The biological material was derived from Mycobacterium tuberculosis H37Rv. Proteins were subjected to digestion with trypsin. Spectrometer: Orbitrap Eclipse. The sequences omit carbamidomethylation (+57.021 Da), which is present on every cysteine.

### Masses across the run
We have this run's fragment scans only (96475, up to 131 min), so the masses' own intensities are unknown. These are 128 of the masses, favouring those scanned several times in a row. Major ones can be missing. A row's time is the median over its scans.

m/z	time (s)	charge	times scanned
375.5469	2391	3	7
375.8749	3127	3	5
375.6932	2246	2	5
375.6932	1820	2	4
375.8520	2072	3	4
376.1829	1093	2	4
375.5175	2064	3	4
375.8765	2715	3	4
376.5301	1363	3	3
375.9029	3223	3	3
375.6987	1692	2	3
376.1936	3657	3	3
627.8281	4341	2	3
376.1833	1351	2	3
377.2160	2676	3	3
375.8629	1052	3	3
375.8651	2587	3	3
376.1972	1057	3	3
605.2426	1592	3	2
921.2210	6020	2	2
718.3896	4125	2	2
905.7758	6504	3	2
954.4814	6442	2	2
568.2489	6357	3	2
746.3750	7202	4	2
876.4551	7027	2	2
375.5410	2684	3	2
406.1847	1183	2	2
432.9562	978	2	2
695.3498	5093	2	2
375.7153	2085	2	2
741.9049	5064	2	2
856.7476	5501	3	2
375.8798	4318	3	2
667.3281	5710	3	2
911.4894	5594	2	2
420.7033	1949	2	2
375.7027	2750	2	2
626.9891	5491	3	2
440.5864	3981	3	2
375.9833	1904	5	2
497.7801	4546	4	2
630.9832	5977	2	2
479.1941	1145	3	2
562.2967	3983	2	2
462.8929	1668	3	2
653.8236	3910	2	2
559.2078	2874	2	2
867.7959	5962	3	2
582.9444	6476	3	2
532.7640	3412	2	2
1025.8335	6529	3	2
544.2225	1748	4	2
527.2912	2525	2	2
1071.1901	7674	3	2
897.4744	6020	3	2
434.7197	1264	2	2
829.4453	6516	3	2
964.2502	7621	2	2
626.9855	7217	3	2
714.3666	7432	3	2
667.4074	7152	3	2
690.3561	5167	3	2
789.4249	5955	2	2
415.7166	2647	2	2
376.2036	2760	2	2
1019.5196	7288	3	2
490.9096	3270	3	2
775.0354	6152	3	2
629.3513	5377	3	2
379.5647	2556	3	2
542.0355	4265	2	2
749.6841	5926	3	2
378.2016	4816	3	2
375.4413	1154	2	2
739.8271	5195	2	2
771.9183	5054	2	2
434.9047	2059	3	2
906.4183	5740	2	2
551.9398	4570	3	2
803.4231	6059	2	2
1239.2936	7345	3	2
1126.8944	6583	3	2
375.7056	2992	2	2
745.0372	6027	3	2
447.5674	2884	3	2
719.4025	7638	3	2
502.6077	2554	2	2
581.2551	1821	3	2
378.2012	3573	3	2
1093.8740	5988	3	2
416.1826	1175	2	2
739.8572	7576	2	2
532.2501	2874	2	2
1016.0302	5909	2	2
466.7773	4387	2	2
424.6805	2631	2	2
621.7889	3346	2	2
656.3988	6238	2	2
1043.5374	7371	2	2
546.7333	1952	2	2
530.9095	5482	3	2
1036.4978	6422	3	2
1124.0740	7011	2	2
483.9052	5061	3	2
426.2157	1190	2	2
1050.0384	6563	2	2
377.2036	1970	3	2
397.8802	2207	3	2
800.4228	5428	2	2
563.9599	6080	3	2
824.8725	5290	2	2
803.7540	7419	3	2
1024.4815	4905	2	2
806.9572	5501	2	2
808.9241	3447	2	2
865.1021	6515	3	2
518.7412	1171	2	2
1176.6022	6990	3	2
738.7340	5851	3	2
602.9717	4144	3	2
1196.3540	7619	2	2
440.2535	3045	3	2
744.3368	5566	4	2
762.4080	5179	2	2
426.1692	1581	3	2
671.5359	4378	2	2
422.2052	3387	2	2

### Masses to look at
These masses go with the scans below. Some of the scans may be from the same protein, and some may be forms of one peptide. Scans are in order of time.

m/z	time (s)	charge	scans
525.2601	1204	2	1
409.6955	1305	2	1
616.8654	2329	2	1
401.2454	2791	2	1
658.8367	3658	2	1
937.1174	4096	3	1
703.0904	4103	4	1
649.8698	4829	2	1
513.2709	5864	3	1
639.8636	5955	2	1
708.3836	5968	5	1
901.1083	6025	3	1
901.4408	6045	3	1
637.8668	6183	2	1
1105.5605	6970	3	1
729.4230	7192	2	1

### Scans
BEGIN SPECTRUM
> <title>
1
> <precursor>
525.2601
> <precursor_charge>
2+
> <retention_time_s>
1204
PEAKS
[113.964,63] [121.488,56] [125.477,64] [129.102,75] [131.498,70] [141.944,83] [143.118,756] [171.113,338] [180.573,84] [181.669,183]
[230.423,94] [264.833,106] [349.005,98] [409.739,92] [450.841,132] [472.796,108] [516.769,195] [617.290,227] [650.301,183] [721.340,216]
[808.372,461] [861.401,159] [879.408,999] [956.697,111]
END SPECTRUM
Ranked matches:
  AVASAESSAEK, fairly confident
Protein: histidine kinase (phoR, P71815)
Explained peaks: y9 at 879.408, a2 at 143.118, y8 at 808.372, b2 at 171.113, y7 at 721.340, y6 at 650.301, y9-H2O at 861.401, y1-H2O at 129.102

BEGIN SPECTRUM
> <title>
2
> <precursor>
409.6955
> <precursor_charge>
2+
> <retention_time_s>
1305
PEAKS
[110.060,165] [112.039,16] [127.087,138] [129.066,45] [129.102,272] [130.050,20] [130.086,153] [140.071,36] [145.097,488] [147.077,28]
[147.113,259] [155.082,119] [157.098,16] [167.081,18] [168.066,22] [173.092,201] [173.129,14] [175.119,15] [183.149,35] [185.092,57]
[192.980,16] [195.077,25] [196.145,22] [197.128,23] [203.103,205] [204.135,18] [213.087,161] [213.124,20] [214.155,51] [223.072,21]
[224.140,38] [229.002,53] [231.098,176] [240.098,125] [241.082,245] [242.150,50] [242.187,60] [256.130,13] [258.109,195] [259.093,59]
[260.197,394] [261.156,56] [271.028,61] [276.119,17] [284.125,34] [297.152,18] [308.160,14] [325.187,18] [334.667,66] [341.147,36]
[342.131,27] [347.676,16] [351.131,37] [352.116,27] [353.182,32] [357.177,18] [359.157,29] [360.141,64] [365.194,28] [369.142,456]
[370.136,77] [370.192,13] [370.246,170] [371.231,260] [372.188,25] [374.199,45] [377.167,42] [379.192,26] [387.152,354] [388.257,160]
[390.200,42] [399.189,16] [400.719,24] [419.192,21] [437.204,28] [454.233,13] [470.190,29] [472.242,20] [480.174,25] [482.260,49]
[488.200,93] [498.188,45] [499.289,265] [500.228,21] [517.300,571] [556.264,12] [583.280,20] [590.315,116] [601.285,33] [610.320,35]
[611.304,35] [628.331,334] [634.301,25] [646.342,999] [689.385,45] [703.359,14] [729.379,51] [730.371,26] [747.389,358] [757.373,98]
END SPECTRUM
Ranked matches:
  SPAQMER, leaning
Protein: Probable uroporphyrin-III C-methyltransferase HemD (Uroporphyrinogen III methylase) (Urogen III methylase) (SUMT) (Urogen III methylase) (UROM) (hemD, Q6MX34), if the peptide is right
Explained peaks: b2 at 185.092, y5 at 634.301, y6-H2O++ at 357.177, b2-H2O at 167.081, a2 at 157.098, y1 at 175.119, b3 at 256.130
Probably mixed in: ATEEQLK, 2+, precursor 409.72. Ions: y1 at 147.113, b2 at 173.092, y2 at 260.197, y3 at 388.257, y4 at 517.300, y5 at 646.342, y6 at 747.389

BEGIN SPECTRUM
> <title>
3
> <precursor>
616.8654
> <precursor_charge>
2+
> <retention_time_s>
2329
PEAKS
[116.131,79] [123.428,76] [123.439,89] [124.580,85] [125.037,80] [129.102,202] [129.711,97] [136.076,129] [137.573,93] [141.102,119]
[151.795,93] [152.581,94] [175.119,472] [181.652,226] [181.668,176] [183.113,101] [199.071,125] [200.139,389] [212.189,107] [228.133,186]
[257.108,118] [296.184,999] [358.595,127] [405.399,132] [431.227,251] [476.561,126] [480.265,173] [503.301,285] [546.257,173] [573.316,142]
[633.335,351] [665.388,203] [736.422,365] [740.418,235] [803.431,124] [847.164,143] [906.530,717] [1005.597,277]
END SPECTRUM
Ranked matches:
  NLVGIAGKPHAR, confident
Protein: Probable uroporphyrin-III C-methyltransferase HemD (Uroporphyrinogen III methylase) (Urogen III methylase) (SUMT) (Urogen III methylase) (UROM) (hemD, Q6MX34)
Explained peaks: y9 at 906.530, y1 at 175.119, a2 at 200.139, y7 at 736.422, y10++ at 503.301, y10 at 1005.597, y6 at 665.388, b2 at 228.133, y4 at 480.265

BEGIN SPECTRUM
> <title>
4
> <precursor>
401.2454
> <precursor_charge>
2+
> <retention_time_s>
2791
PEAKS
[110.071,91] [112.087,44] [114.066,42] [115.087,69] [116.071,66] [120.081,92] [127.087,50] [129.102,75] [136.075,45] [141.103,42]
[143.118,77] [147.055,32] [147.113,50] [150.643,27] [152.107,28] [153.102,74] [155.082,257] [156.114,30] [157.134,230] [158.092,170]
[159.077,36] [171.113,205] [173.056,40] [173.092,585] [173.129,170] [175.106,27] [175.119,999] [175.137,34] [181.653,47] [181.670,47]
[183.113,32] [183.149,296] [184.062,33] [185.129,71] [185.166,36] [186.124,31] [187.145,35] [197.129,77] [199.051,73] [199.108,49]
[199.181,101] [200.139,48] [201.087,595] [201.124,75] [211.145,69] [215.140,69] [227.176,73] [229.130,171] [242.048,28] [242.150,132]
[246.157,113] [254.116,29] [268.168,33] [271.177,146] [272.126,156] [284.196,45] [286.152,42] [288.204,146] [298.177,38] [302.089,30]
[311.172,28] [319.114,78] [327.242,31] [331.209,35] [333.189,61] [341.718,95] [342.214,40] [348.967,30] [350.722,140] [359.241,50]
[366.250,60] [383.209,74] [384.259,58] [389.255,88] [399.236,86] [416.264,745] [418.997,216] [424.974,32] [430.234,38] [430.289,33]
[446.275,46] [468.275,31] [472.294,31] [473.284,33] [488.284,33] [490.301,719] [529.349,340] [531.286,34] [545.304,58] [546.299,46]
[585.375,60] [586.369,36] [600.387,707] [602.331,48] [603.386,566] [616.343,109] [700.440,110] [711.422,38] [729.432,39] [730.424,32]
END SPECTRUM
Ranked matches:
  TPLTTIR, confident
Protein: histidine kinase (phoR, P71815)
Explained peaks: y1 at 175.119, y4 at 490.301, y5 at 603.386, a2 at 171.113, y1-NH3 at 158.092, y2 at 288.204, y2-NH3 at 271.177, y6++ at 350.722, y6 at 700.440, y6-H2O++ at 341.718, y3 at 389.255, y5-H2O at 585.375, b2 at 199.108, a3 at 284.196, imm. R-NH3 at 112.087, y6-NH3++ at 342.214, y4-H2O at 472.294

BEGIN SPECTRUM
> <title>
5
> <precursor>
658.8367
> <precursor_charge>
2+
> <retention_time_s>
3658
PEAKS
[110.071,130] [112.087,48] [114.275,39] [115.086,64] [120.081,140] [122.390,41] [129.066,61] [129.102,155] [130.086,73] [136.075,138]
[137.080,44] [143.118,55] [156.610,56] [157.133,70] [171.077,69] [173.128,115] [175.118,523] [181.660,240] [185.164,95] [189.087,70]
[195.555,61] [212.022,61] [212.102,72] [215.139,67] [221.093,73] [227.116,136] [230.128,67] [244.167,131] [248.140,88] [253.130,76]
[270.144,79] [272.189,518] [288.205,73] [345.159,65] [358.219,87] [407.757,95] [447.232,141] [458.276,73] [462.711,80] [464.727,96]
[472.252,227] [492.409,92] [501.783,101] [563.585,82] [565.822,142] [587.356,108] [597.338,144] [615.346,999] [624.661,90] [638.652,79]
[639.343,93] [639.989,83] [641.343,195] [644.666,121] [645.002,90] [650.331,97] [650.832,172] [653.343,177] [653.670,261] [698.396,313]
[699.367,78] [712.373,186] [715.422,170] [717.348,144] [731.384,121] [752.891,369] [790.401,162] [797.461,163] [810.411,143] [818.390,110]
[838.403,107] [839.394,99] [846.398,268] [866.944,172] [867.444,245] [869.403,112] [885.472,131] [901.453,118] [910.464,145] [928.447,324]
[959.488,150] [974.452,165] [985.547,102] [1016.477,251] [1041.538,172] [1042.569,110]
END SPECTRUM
Ranked matches:
  QFITDASHELR, fairly confident
Protein: histidine kinase (phoR, P71815)
Explained peaks: y1 at 175.118, y8 at 928.447, b4-H2O at 472.252, y5 at 641.343, y6 at 712.373, y9 at 1041.538, imm. F at 120.081, imm. H at 110.071, y8++ at 464.727, a2 at 248.140, y2 at 288.205, imm. R-NH3 at 112.087

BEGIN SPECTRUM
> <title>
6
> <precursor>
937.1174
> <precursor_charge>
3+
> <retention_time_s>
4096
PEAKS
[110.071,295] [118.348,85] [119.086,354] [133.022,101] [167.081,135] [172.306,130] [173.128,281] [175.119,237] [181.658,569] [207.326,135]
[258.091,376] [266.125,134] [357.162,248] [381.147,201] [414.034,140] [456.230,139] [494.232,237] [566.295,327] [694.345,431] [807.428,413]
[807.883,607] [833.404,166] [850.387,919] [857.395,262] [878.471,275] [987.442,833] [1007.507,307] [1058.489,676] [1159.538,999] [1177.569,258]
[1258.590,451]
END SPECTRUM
Ranked matches:
  SLIDHQLAESTPCVVTAHGTTCQQR, confident
Protein: Probable uroporphyrin-III C-methyltransferase HemD (Uroporphyrinogen III methylase) (Urogen III methylase) (SUMT) (Urogen III methylase) (UROM) (hemD, Q6MX34)
Explained peaks: y10 at 1159.538, y7 at 850.387, y8 at 987.442, y9 at 1058.489, y14++ at 807.883, y11 at 1258.590, b6 at 694.345, b7 at 807.428, int. PC at 258.091, b5 at 566.295, b9 at 1007.507, imm. H at 110.071, a2 at 173.128, b8 at 878.471, b11-H2O at 1177.569, int. PCV at 357.162, y1 at 175.119, y8++ at 494.232, int. PCVV at 456.230, int. HQ at 266.125

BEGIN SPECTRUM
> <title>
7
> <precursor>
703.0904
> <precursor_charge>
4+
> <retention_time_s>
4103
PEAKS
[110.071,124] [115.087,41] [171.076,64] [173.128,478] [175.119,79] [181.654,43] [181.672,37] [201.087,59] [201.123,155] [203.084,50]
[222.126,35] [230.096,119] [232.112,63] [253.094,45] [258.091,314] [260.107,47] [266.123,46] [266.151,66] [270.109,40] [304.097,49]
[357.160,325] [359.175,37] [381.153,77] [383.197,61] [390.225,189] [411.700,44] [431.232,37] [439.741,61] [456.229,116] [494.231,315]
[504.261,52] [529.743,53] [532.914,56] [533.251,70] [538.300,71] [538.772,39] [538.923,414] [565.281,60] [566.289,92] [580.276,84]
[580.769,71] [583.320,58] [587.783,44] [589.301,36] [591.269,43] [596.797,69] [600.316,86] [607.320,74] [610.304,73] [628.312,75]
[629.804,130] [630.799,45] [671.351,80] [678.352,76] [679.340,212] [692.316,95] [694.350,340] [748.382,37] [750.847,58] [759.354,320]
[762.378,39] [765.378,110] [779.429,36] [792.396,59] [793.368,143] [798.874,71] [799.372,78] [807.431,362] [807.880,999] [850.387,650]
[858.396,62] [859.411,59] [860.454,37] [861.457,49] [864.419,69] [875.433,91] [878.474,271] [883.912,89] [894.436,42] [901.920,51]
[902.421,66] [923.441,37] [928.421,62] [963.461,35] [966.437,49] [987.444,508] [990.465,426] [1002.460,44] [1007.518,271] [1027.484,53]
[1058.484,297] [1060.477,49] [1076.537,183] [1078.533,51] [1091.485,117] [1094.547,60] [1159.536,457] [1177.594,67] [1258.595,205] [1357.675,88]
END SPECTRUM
Same neutral mass as scan 6, in a different charge state and at about the same time. Recurring here: scan 6's y1, y7, y8, y8++, y9, y10, y11 and y14++.
Ranked matches:
  SLIDHQLAESTPCVVTAHGTTCQQR, confident
Protein: Probable uroporphyrin-III C-methyltransferase HemD (Uroporphyrinogen III methylase) (Urogen III methylase) (SUMT) (Urogen III methylase) (UROM) (hemD, Q6MX34)
Explained peaks: y14++ at 807.880, y7 at 850.387, y8 at 987.444, a2 at 173.128, y10 at 1159.536, y14+++ at 538.923, b7 at 807.431, b6 at 694.350, int. PCV at 357.160, y13++ at 759.354, y8++ at 494.231, int. PC at 258.091, y9 at 1058.484, b8 at 878.474, b9 at 1007.518, y12++ at 679.340, y11 at 1258.595, b10-H2O at 1076.537, b2 at 201.123, y6 at 793.368, y11++ at 629.804, imm. H at 110.071, int. PC-CO at 230.096, int. PCVV at 456.229, y5 at 692.316, b5 at 566.289, y12 at 1357.675, y10++ at 580.276, y1 at 175.119, y14-NH3++ at 799.372, int. DHQ at 381.153, int. PCVVTA at 628.312, y14-H2O++ at 798.874, a5 at 538.300, b11-H2O at 1177.594, y16++ isotope at 902.421, int. CV-CO at 232.112, y15++ at 858.396, b8++ at 439.741, b10 at 1094.547, int. AE at 201.087, y13-NH3++ at 750.847, y9++ at 529.743, b9++ at 504.261, y16++ at 901.920, b8-NH3 at 861.457, y17++ at 966.437, int. CV at 260.107, int. HQ at 266.123, int. DH at 253.094, y4 at 591.269, b10-H2O++ at 538.772, y3 at 431.232, b8-H2O at 860.454, int. CVV at 359.175, b11-H2O++ at 589.301

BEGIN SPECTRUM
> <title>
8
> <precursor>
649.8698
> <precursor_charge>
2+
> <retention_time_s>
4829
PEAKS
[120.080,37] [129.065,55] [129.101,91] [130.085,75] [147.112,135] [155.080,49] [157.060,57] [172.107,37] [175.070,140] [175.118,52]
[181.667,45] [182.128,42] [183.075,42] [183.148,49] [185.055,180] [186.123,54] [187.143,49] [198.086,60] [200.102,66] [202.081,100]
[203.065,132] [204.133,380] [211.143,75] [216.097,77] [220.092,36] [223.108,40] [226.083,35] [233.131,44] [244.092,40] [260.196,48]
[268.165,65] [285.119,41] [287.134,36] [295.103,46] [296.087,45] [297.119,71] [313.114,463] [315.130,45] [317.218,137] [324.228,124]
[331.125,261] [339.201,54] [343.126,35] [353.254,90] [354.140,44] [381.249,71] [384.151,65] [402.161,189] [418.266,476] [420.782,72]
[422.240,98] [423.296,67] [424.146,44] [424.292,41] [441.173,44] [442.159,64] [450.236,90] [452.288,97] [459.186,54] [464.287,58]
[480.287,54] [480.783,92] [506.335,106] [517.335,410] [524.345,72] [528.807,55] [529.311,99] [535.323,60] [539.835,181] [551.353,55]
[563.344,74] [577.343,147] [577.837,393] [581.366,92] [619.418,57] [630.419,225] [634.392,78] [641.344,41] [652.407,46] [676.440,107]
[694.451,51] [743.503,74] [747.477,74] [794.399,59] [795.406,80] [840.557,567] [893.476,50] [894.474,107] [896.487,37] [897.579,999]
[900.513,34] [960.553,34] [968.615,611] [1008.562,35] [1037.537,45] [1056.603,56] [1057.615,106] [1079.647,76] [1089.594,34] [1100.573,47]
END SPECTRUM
Ranked matches:
  DSQAGPLIVTIGK, confident
Protein: Probable uroporphyrin-III C-methyltransferase HemD (Uroporphyrinogen III methylase) (Urogen III methylase) (SUMT) (Urogen III methylase) (UROM) (hemD, Q6MX34)
Explained peaks: y9 at 897.579, y10 at 968.615, y8 at 840.557, y4 at 418.266, b3-H2O at 313.114, y5 at 517.335, y2 at 204.133, b3 at 331.125, y6 at 630.419, b4 at 402.161, y11-H2O++ at 539.835, b2-H2O at 185.055, a2 at 175.070, y3 at 317.218, y1 at 147.112, b2 at 203.065, int. PLI at 324.228, y1-H2O at 129.101, int. SQ at 216.097, y11-NH3 at 1079.647, y1-NH3 at 130.085, int. PL at 211.143, y7 at 743.503, int. PLIVT at 524.345, y8++ at 420.782, int. GPLI at 381.249, int. PLIV at 423.296, int. QA at 200.102, int. GPL at 268.165, b4-H2O at 384.151, b5-NH3 at 442.159, int. SQ-H2O at 198.086, int. AG at 129.065, b5 at 459.186, y2-H2O at 186.123, int. AGPL at 339.201, int. PL-CO at 183.148, int. GP at 155.080, b5-H2O at 441.173, int. QA-CO at 172.107, int. SQA at 287.134

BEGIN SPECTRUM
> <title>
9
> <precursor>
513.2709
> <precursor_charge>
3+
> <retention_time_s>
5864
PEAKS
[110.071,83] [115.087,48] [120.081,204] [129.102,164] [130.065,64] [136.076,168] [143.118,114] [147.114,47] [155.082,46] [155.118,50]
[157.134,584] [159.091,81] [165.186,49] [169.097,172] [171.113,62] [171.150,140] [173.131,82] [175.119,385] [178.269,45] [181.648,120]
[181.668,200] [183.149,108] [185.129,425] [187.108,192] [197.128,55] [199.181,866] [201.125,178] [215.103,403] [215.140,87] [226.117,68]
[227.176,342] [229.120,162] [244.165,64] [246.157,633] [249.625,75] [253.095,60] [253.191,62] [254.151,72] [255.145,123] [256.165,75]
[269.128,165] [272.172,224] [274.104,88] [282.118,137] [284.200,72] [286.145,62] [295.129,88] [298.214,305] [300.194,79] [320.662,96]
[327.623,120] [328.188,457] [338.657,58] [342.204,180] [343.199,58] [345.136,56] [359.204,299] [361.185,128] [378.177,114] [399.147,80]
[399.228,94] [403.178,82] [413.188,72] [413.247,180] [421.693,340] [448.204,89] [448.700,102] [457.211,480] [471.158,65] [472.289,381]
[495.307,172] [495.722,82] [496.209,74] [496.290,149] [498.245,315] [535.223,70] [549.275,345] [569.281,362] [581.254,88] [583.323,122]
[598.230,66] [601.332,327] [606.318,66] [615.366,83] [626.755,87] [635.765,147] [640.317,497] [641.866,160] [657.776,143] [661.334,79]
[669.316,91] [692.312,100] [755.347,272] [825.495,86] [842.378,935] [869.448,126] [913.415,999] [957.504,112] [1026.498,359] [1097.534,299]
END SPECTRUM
Ranked matches:
  VDLLALASDAAHDAR, confident
Protein: histidine kinase (phoR, P71815)
Explained peaks: y9 at 913.415, y8 at 842.378, int. LL-CO at 199.181, y2 at 246.157, int. LA-CO at 157.134, y6 at 640.317, y9++ at 457.211, b3 at 328.188, int. LA at 185.129, b2 at 215.103, y1 at 175.119, y5 at 569.281, y10 at 1026.498, y11++ at 549.275, int. LL at 227.176, y8++ at 421.693, y4 at 498.245, int. LLA at 298.214, y11 at 1097.534, y7 at 755.347, a2 at 187.108, int. DLL at 342.204, int. DL-CO at 201.125, int. DL at 229.120, y3 at 361.185, y7++ at 378.177, y9-NH3++ at 448.700, y6++ at 320.662, y9-H2O++ at 448.204, int. ASD at 274.104, imm. H at 110.071, a3 at 300.194, int. ALA at 256.165, y4++ at 249.625, int. HD at 253.095, int. ALAS at 343.199

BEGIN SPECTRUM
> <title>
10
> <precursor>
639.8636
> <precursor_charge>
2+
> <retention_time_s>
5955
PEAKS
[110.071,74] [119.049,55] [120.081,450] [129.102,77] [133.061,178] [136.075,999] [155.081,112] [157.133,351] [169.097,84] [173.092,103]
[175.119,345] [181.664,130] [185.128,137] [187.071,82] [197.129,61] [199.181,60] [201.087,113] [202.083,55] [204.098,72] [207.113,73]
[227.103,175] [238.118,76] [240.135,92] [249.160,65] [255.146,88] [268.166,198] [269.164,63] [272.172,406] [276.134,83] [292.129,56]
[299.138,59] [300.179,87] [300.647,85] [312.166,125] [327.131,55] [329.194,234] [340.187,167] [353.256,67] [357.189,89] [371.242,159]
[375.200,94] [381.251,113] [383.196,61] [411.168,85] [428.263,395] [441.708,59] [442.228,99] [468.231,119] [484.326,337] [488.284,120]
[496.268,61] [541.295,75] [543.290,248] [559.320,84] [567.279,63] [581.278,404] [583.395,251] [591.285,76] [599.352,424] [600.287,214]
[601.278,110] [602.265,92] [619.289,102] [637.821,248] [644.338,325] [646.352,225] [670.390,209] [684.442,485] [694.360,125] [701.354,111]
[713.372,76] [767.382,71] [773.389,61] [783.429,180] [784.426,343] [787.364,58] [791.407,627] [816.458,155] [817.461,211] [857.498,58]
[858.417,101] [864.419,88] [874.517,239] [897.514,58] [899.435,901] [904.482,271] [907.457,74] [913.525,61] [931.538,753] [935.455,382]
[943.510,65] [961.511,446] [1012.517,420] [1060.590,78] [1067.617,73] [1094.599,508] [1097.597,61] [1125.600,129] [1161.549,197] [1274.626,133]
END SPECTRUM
Ranked matches:
  ALYGW[Trp->Kynurenin]TVLVPR, fairly confident
Protein: Probable uroporphyrin-III C-methyltransferase HemD (Uroporphyrinogen III methylase) (Urogen III methylase) (SUMT) (Urogen III methylase) (UROM) (hemD, Q6MX34)
Explained peaks: imm. Y at 136.075, y8 at 931.538, y9 at 1094.599, y6 at 684.442, y2 at 272.172, a2 at 157.133, y1 at 175.119, y4 at 484.326, y5 at 583.395, y7 at 874.517, y3 at 371.242, b2 at 185.128, y2-NH3 at 255.146, int. YGW[Trp->Kynurenin] at 411.168, y8-H2O at 913.525, y7-NH3 at 857.498

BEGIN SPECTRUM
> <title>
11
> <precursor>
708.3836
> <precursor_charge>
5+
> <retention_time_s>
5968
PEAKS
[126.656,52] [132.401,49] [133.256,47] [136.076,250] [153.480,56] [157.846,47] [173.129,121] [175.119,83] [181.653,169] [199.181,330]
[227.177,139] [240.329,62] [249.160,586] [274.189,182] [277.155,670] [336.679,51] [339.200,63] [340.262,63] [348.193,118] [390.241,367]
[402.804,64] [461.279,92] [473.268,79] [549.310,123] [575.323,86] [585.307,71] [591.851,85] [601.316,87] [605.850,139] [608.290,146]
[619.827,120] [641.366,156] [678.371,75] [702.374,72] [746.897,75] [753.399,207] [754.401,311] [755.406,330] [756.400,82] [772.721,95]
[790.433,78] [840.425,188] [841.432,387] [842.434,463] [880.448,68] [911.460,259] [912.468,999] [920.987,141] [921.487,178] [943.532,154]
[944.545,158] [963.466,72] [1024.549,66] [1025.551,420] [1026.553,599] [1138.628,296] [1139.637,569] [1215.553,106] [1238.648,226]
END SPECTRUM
Ranked matches:
  THLHIEIVPGLAASSAVPTYAGLPLGSSHTVADVR at M+1, fairly confident
Protein: Probable uroporphyrin-III C-methyltransferase HemD (Uroporphyrinogen III methylase) (Urogen III methylase) (SUMT) (Urogen III methylase) (UROM) (hemD, Q6MX34)
Explained peaks: y18-NH3++ at 912.468, b31+++ at 1026.553, imm. Y at 136.076, y12 at 1238.648, y2 at 274.189, y18++ isotope at 921.487, b12++ at 641.366, b8 at 943.532, y18++ at 920.987, b11++ at 605.850, b10++ at 549.310, y12++ at 619.827, y1 at 175.119, b16-H2O++ at 790.433, int. PGLA at 339.200

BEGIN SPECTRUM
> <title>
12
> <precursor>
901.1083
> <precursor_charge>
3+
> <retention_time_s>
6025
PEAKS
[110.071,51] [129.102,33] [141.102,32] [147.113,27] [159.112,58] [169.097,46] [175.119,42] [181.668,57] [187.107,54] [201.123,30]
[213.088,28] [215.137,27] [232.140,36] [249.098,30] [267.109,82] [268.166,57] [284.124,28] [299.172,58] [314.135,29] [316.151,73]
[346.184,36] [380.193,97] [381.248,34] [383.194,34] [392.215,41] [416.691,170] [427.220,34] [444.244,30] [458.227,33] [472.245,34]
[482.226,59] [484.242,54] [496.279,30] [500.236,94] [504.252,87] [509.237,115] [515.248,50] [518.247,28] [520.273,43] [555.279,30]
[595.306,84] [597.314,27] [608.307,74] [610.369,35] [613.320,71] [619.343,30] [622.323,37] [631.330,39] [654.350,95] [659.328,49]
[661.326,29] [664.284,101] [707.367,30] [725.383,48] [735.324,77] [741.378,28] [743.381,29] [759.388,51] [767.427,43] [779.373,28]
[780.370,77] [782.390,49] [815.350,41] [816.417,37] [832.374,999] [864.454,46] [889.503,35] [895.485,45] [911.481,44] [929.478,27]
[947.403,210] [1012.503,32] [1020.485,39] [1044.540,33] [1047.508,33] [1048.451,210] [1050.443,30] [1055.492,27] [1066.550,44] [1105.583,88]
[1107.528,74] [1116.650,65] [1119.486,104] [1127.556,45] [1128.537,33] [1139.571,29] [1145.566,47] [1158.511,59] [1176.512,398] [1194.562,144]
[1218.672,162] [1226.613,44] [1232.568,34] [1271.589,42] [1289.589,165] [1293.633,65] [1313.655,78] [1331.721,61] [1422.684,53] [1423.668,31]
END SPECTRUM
Ranked matches:
  SVETTLQGLTDPAVLGATDPACSANGR, confident
Protein: Probable uroporphyrin-III C-methyltransferase HemD (Uroporphyrinogen III methylase) (Urogen III methylase) (SUMT) (Urogen III methylase) (UROM) (hemD, Q6MX34)
Explained peaks: y8 at 832.374, y12 at 1176.512, y9 at 947.403, y10 at 1048.451, y8++ at 416.691, y13 at 1289.589, y11 at 1119.486, y6 at 664.284, b5-H2O at 500.236, y5 at 504.252, b13 at 1313.655, y7 at 735.324, b3 at 316.151, b6-H2O at 613.320, y12-H2O at 1158.511, int. LQG at 299.172, a2 at 159.112, int. PAV at 268.166, b2 at 187.107, b7 at 759.388, b11 at 1145.566, b2-H2O at 169.097, b11-H2O at 1127.556, b9-H2O at 911.481, y1 at 175.119, y13-H2O at 1271.589, y8-NH3 at 815.350, b6 at 631.330, b8 at 816.417, y3 at 346.184, y2 at 232.140, int. DPAV at 383.194, int. LTDP at 427.220, int. PAVL at 381.248, b11-NH3 at 1128.537, int. TTLQ at 444.244, int. TDP at 314.135, int. DPA at 284.124, b5 at 518.247, int. DP at 213.088, b7-H2O at 741.378, int. TL at 215.137

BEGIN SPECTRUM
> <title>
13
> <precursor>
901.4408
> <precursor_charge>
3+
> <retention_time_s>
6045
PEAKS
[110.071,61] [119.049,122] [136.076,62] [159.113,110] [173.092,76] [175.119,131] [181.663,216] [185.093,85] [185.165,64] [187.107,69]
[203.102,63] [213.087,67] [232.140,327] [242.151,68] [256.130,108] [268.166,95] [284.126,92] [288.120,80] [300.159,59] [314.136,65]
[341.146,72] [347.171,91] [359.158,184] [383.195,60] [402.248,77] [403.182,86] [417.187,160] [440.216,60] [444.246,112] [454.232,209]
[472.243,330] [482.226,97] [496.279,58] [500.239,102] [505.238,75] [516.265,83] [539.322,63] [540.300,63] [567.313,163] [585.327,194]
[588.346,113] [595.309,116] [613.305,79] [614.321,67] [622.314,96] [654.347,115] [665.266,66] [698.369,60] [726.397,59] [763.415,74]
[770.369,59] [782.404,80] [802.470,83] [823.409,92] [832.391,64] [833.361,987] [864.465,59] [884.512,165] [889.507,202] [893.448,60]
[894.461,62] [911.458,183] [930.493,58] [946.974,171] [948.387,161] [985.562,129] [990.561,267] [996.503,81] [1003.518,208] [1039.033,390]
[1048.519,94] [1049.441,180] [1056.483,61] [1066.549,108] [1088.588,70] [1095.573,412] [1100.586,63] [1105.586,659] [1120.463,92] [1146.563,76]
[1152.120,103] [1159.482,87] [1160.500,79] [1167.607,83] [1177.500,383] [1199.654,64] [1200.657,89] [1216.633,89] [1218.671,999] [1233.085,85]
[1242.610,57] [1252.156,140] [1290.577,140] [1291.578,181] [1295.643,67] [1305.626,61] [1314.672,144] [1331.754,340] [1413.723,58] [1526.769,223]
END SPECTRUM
Compared with scan 12, the neutral mass is about 1.00 Da heavier. Shared peaks include scan 12's b2, y1 and y2. Shifted by that mass, divided by the ion's charge: that scan's y5 to 505.238, y6 to 665.266, y8 to 833.361, y8++ to 417.187, y9 to 948.387.
Ranked matches:
  SVETTLQGLTDPAVLGATDPACSAN[Deamidated]GR, confident
Protein: Probable uroporphyrin-III C-methyltransferase HemD (Uroporphyrinogen III methylase) (Urogen III methylase) (SUMT) (Urogen III methylase) (UROM) (hemD, Q6MX34)
Explained peaks: y8 at 833.361, y12 at 1177.500, y2 at 232.140, y13 isotope at 1291.578, y10 at 1049.441, y9 at 948.387, y8++ at 417.187, y13 at 1290.577, y1 at 175.119, int. TTLQ at 444.246, a2 at 159.113, b5-H2O at 500.239, int. PAV at 268.166, y11 at 1120.463, int. DPA at 284.126, y3 at 347.171, y12-H2O at 1159.482, int. ATD at 288.120, y5 at 505.238, b2 at 187.107, int. LGA at 242.151, b13-H2O at 1295.643, y6 at 665.266, int. TDP at 314.136, int. DPAV at 383.195, y16-H2O++ at 770.369, b12 at 1242.610

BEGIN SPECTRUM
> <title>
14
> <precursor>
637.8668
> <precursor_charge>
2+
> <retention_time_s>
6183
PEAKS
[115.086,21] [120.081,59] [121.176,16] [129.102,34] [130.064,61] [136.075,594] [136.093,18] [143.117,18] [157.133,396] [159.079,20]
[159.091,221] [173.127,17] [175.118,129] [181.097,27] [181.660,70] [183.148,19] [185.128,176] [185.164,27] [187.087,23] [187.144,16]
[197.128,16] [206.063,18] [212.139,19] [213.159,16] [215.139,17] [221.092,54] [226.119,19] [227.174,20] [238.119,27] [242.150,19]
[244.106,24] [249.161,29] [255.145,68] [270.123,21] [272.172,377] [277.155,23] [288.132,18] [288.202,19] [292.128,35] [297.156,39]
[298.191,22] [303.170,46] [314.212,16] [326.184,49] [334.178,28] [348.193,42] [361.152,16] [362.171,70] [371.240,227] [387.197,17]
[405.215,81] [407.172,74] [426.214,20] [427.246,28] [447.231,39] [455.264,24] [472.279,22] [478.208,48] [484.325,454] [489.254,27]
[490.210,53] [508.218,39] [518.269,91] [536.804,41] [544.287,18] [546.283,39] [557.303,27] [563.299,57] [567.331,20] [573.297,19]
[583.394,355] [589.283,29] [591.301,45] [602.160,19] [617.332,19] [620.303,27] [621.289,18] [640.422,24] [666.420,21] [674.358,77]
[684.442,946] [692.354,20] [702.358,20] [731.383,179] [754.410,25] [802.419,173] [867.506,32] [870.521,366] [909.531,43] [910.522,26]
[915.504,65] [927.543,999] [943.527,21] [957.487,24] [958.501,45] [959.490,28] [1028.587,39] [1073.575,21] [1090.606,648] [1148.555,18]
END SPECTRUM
Relative to scan 10, this peptide measures about 3.99 Da lighter. Recurring here: scan 10's b2, y1, y2, y3, y4, y5 and y6. Moved by the same mass: scan 10's y7 to 870.521, y8 to 927.543, y9 to 1090.606.
Ranked matches:
  ALYGWTVLVPR, confident
Protein: Probable uroporphyrin-III C-methyltransferase HemD (Uroporphyrinogen III methylase) (Urogen III methylase) (SUMT) (Urogen III methylase) (UROM) (hemD, Q6MX34)
Explained peaks: y8 at 927.543, y6 at 684.442, y9 at 1090.606, imm. Y at 136.075, y4 at 484.325, a2 at 157.133, y2 at 272.172, y7 at 870.521, y5 at 583.394, y3 at 371.240, imm. W at 159.091, b2 at 185.128, y1 at 175.118, b4 at 405.215, int. YGW at 407.172, y2-NH3 at 255.145, int. YG at 221.092, y8-H2O at 909.531, b3 at 348.193, y9-H2O++ at 536.804, int. YGWT at 508.218, int. LY-CO at 249.161, int. LYG at 334.178, int. VL-CO at 185.164, y8-NH3 at 910.522, int. GW at 244.106, int. LY at 277.155, y9-NH3 at 1073.575, int. VP at 197.128, int. VL at 213.159
Probably mixed in: AATALGVSTLLIAGGVAANSR, 3+, precursor 638.37. Ions: y4 at 447.231, y5 at 518.269, y7 at 674.358, y8 at 731.383, y9 at 802.419, y10 at 915.504, y11 at 1028.587

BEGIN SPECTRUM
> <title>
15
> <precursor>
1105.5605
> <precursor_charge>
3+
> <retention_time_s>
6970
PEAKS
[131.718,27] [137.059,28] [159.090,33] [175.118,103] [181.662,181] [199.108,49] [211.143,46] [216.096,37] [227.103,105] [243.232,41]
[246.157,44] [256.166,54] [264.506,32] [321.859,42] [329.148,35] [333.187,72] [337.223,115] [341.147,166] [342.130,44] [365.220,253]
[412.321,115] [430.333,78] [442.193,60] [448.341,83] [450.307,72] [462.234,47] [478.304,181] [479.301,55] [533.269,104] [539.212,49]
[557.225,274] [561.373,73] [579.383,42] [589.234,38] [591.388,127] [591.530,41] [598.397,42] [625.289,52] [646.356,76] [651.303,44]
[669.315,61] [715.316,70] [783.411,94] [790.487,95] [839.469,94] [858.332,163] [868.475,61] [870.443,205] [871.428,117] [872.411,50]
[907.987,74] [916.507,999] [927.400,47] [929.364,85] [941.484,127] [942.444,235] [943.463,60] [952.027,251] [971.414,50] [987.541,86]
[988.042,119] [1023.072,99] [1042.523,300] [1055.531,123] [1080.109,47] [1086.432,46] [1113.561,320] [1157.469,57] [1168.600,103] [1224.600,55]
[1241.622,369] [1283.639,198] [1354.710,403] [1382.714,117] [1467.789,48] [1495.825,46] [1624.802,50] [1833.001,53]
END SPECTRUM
Ranked matches:
  IDPENTDWDALAAAPGPLILQATASHLAESAR, confident
Protein: Probable uroporphyrin-III C-methyltransferase HemD (Uroporphyrinogen III methylase) (Urogen III methylase) (SUMT) (Urogen III methylase) (UROM) (hemD, Q6MX34)
Explained peaks: y18++ at 916.507, y13 at 1354.710, y12 at 1241.622, y11 at 1113.561, y10 at 1042.523, int. PENTD at 557.225, int. PGPL at 365.220, y19++ at 952.027, y8 at 870.443, int. PGPLI at 478.304, int. PEN at 341.147, int. PGPLIL at 591.388, y9 at 941.484, y20++ isotope at 988.042, b27-H2O++ at 1382.714, int. PE at 227.103, y5 at 533.269, y1 at 175.118, y21++ at 1023.072, y16++ at 839.469, y7 at 783.411, y20++ at 987.541, y6 at 646.356, y18-NH3++ at 907.987, y3 at 333.187, int. PENT at 442.193, b10 at 1157.469, y12-NH3 at 1224.600, int. ALA at 256.166, b8 at 971.414, int. PE-CO at 199.108, y14 at 1467.789, y4 at 462.234, b9 at 1086.432, int. PL at 211.143, int. DPE at 342.130, y2 at 246.157, int. NT at 216.096, imm. W at 159.090

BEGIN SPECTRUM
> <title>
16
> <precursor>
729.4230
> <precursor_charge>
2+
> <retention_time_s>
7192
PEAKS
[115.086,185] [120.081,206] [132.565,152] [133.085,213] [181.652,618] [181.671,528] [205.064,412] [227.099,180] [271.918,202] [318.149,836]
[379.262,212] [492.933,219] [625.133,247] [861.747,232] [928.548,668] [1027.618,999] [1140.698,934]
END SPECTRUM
Ranked matches:
  M[Oxidation]GLLVDDLLLLAR, fairly confident
Protein: histidine kinase (phoR, P71815)
Explained peaks: y9 at 1027.618, y10 at 1140.698, b3 at 318.149, y8 at 928.548, b2 at 205.064

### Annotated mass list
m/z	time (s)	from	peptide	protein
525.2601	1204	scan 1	AVASAESSAEK	phoR
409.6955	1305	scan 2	SPAQMER (uncertain)	hemD, if the peptide is right
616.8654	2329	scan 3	NLVGIAGKPHAR	hemD
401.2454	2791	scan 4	TPLTTIR	phoR
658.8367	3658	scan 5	QFITDASHELR	phoR
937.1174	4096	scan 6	SLIDHQLAESTPCVVTAHGTTCQQR	hemD
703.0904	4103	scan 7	SLIDHQLAESTPCVVTAHGTTCQQR	hemD
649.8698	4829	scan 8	DSQAGPLIVTIGK	hemD
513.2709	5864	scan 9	VDLLALASDAAHDAR	phoR
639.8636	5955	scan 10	ALYGW[Trp->Kynurenin]TVLVPR	hemD
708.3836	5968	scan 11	THLHIEIVPGLAASSAVPTYAGLPLGSSHTVADVR at M+1	hemD
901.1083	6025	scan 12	SVETTLQGLTDPAVLGATDPACSANGR	hemD
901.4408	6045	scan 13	SVETTLQGLTDPAVLGATDPACSAN[Deamidated]GR	hemD
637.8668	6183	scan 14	ALYGWTVLVPR	hemD
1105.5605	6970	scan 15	IDPENTDWDALAAAPGPLILQATASHLAESAR	hemD
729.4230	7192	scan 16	M[Oxidation]GLLVDDLLLLAR	phoR

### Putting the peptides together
- Scans 1, 4, 5, 9 and 16: 5 peptides of histidine kinase (phoR, P71815). These scans cover residues 232-242, 252-269, 297-309 and 321-335 of its 485 residues.
- Scans 3, 6, 7, 8, 10, 11, 12, 13, 14 and 15: 7 peptides of Probable uroporphyrin-III C-methyltransferase HemD (Uroporphyrinogen III methylase) (Urogen III methylase) (SUMT) (Urogen III methylase) (UROM) (hemD, Q6MX34). These scans cover residues 146-277, 292-302 and 494-505 of its 565 residues. Scan 2 may belong here too.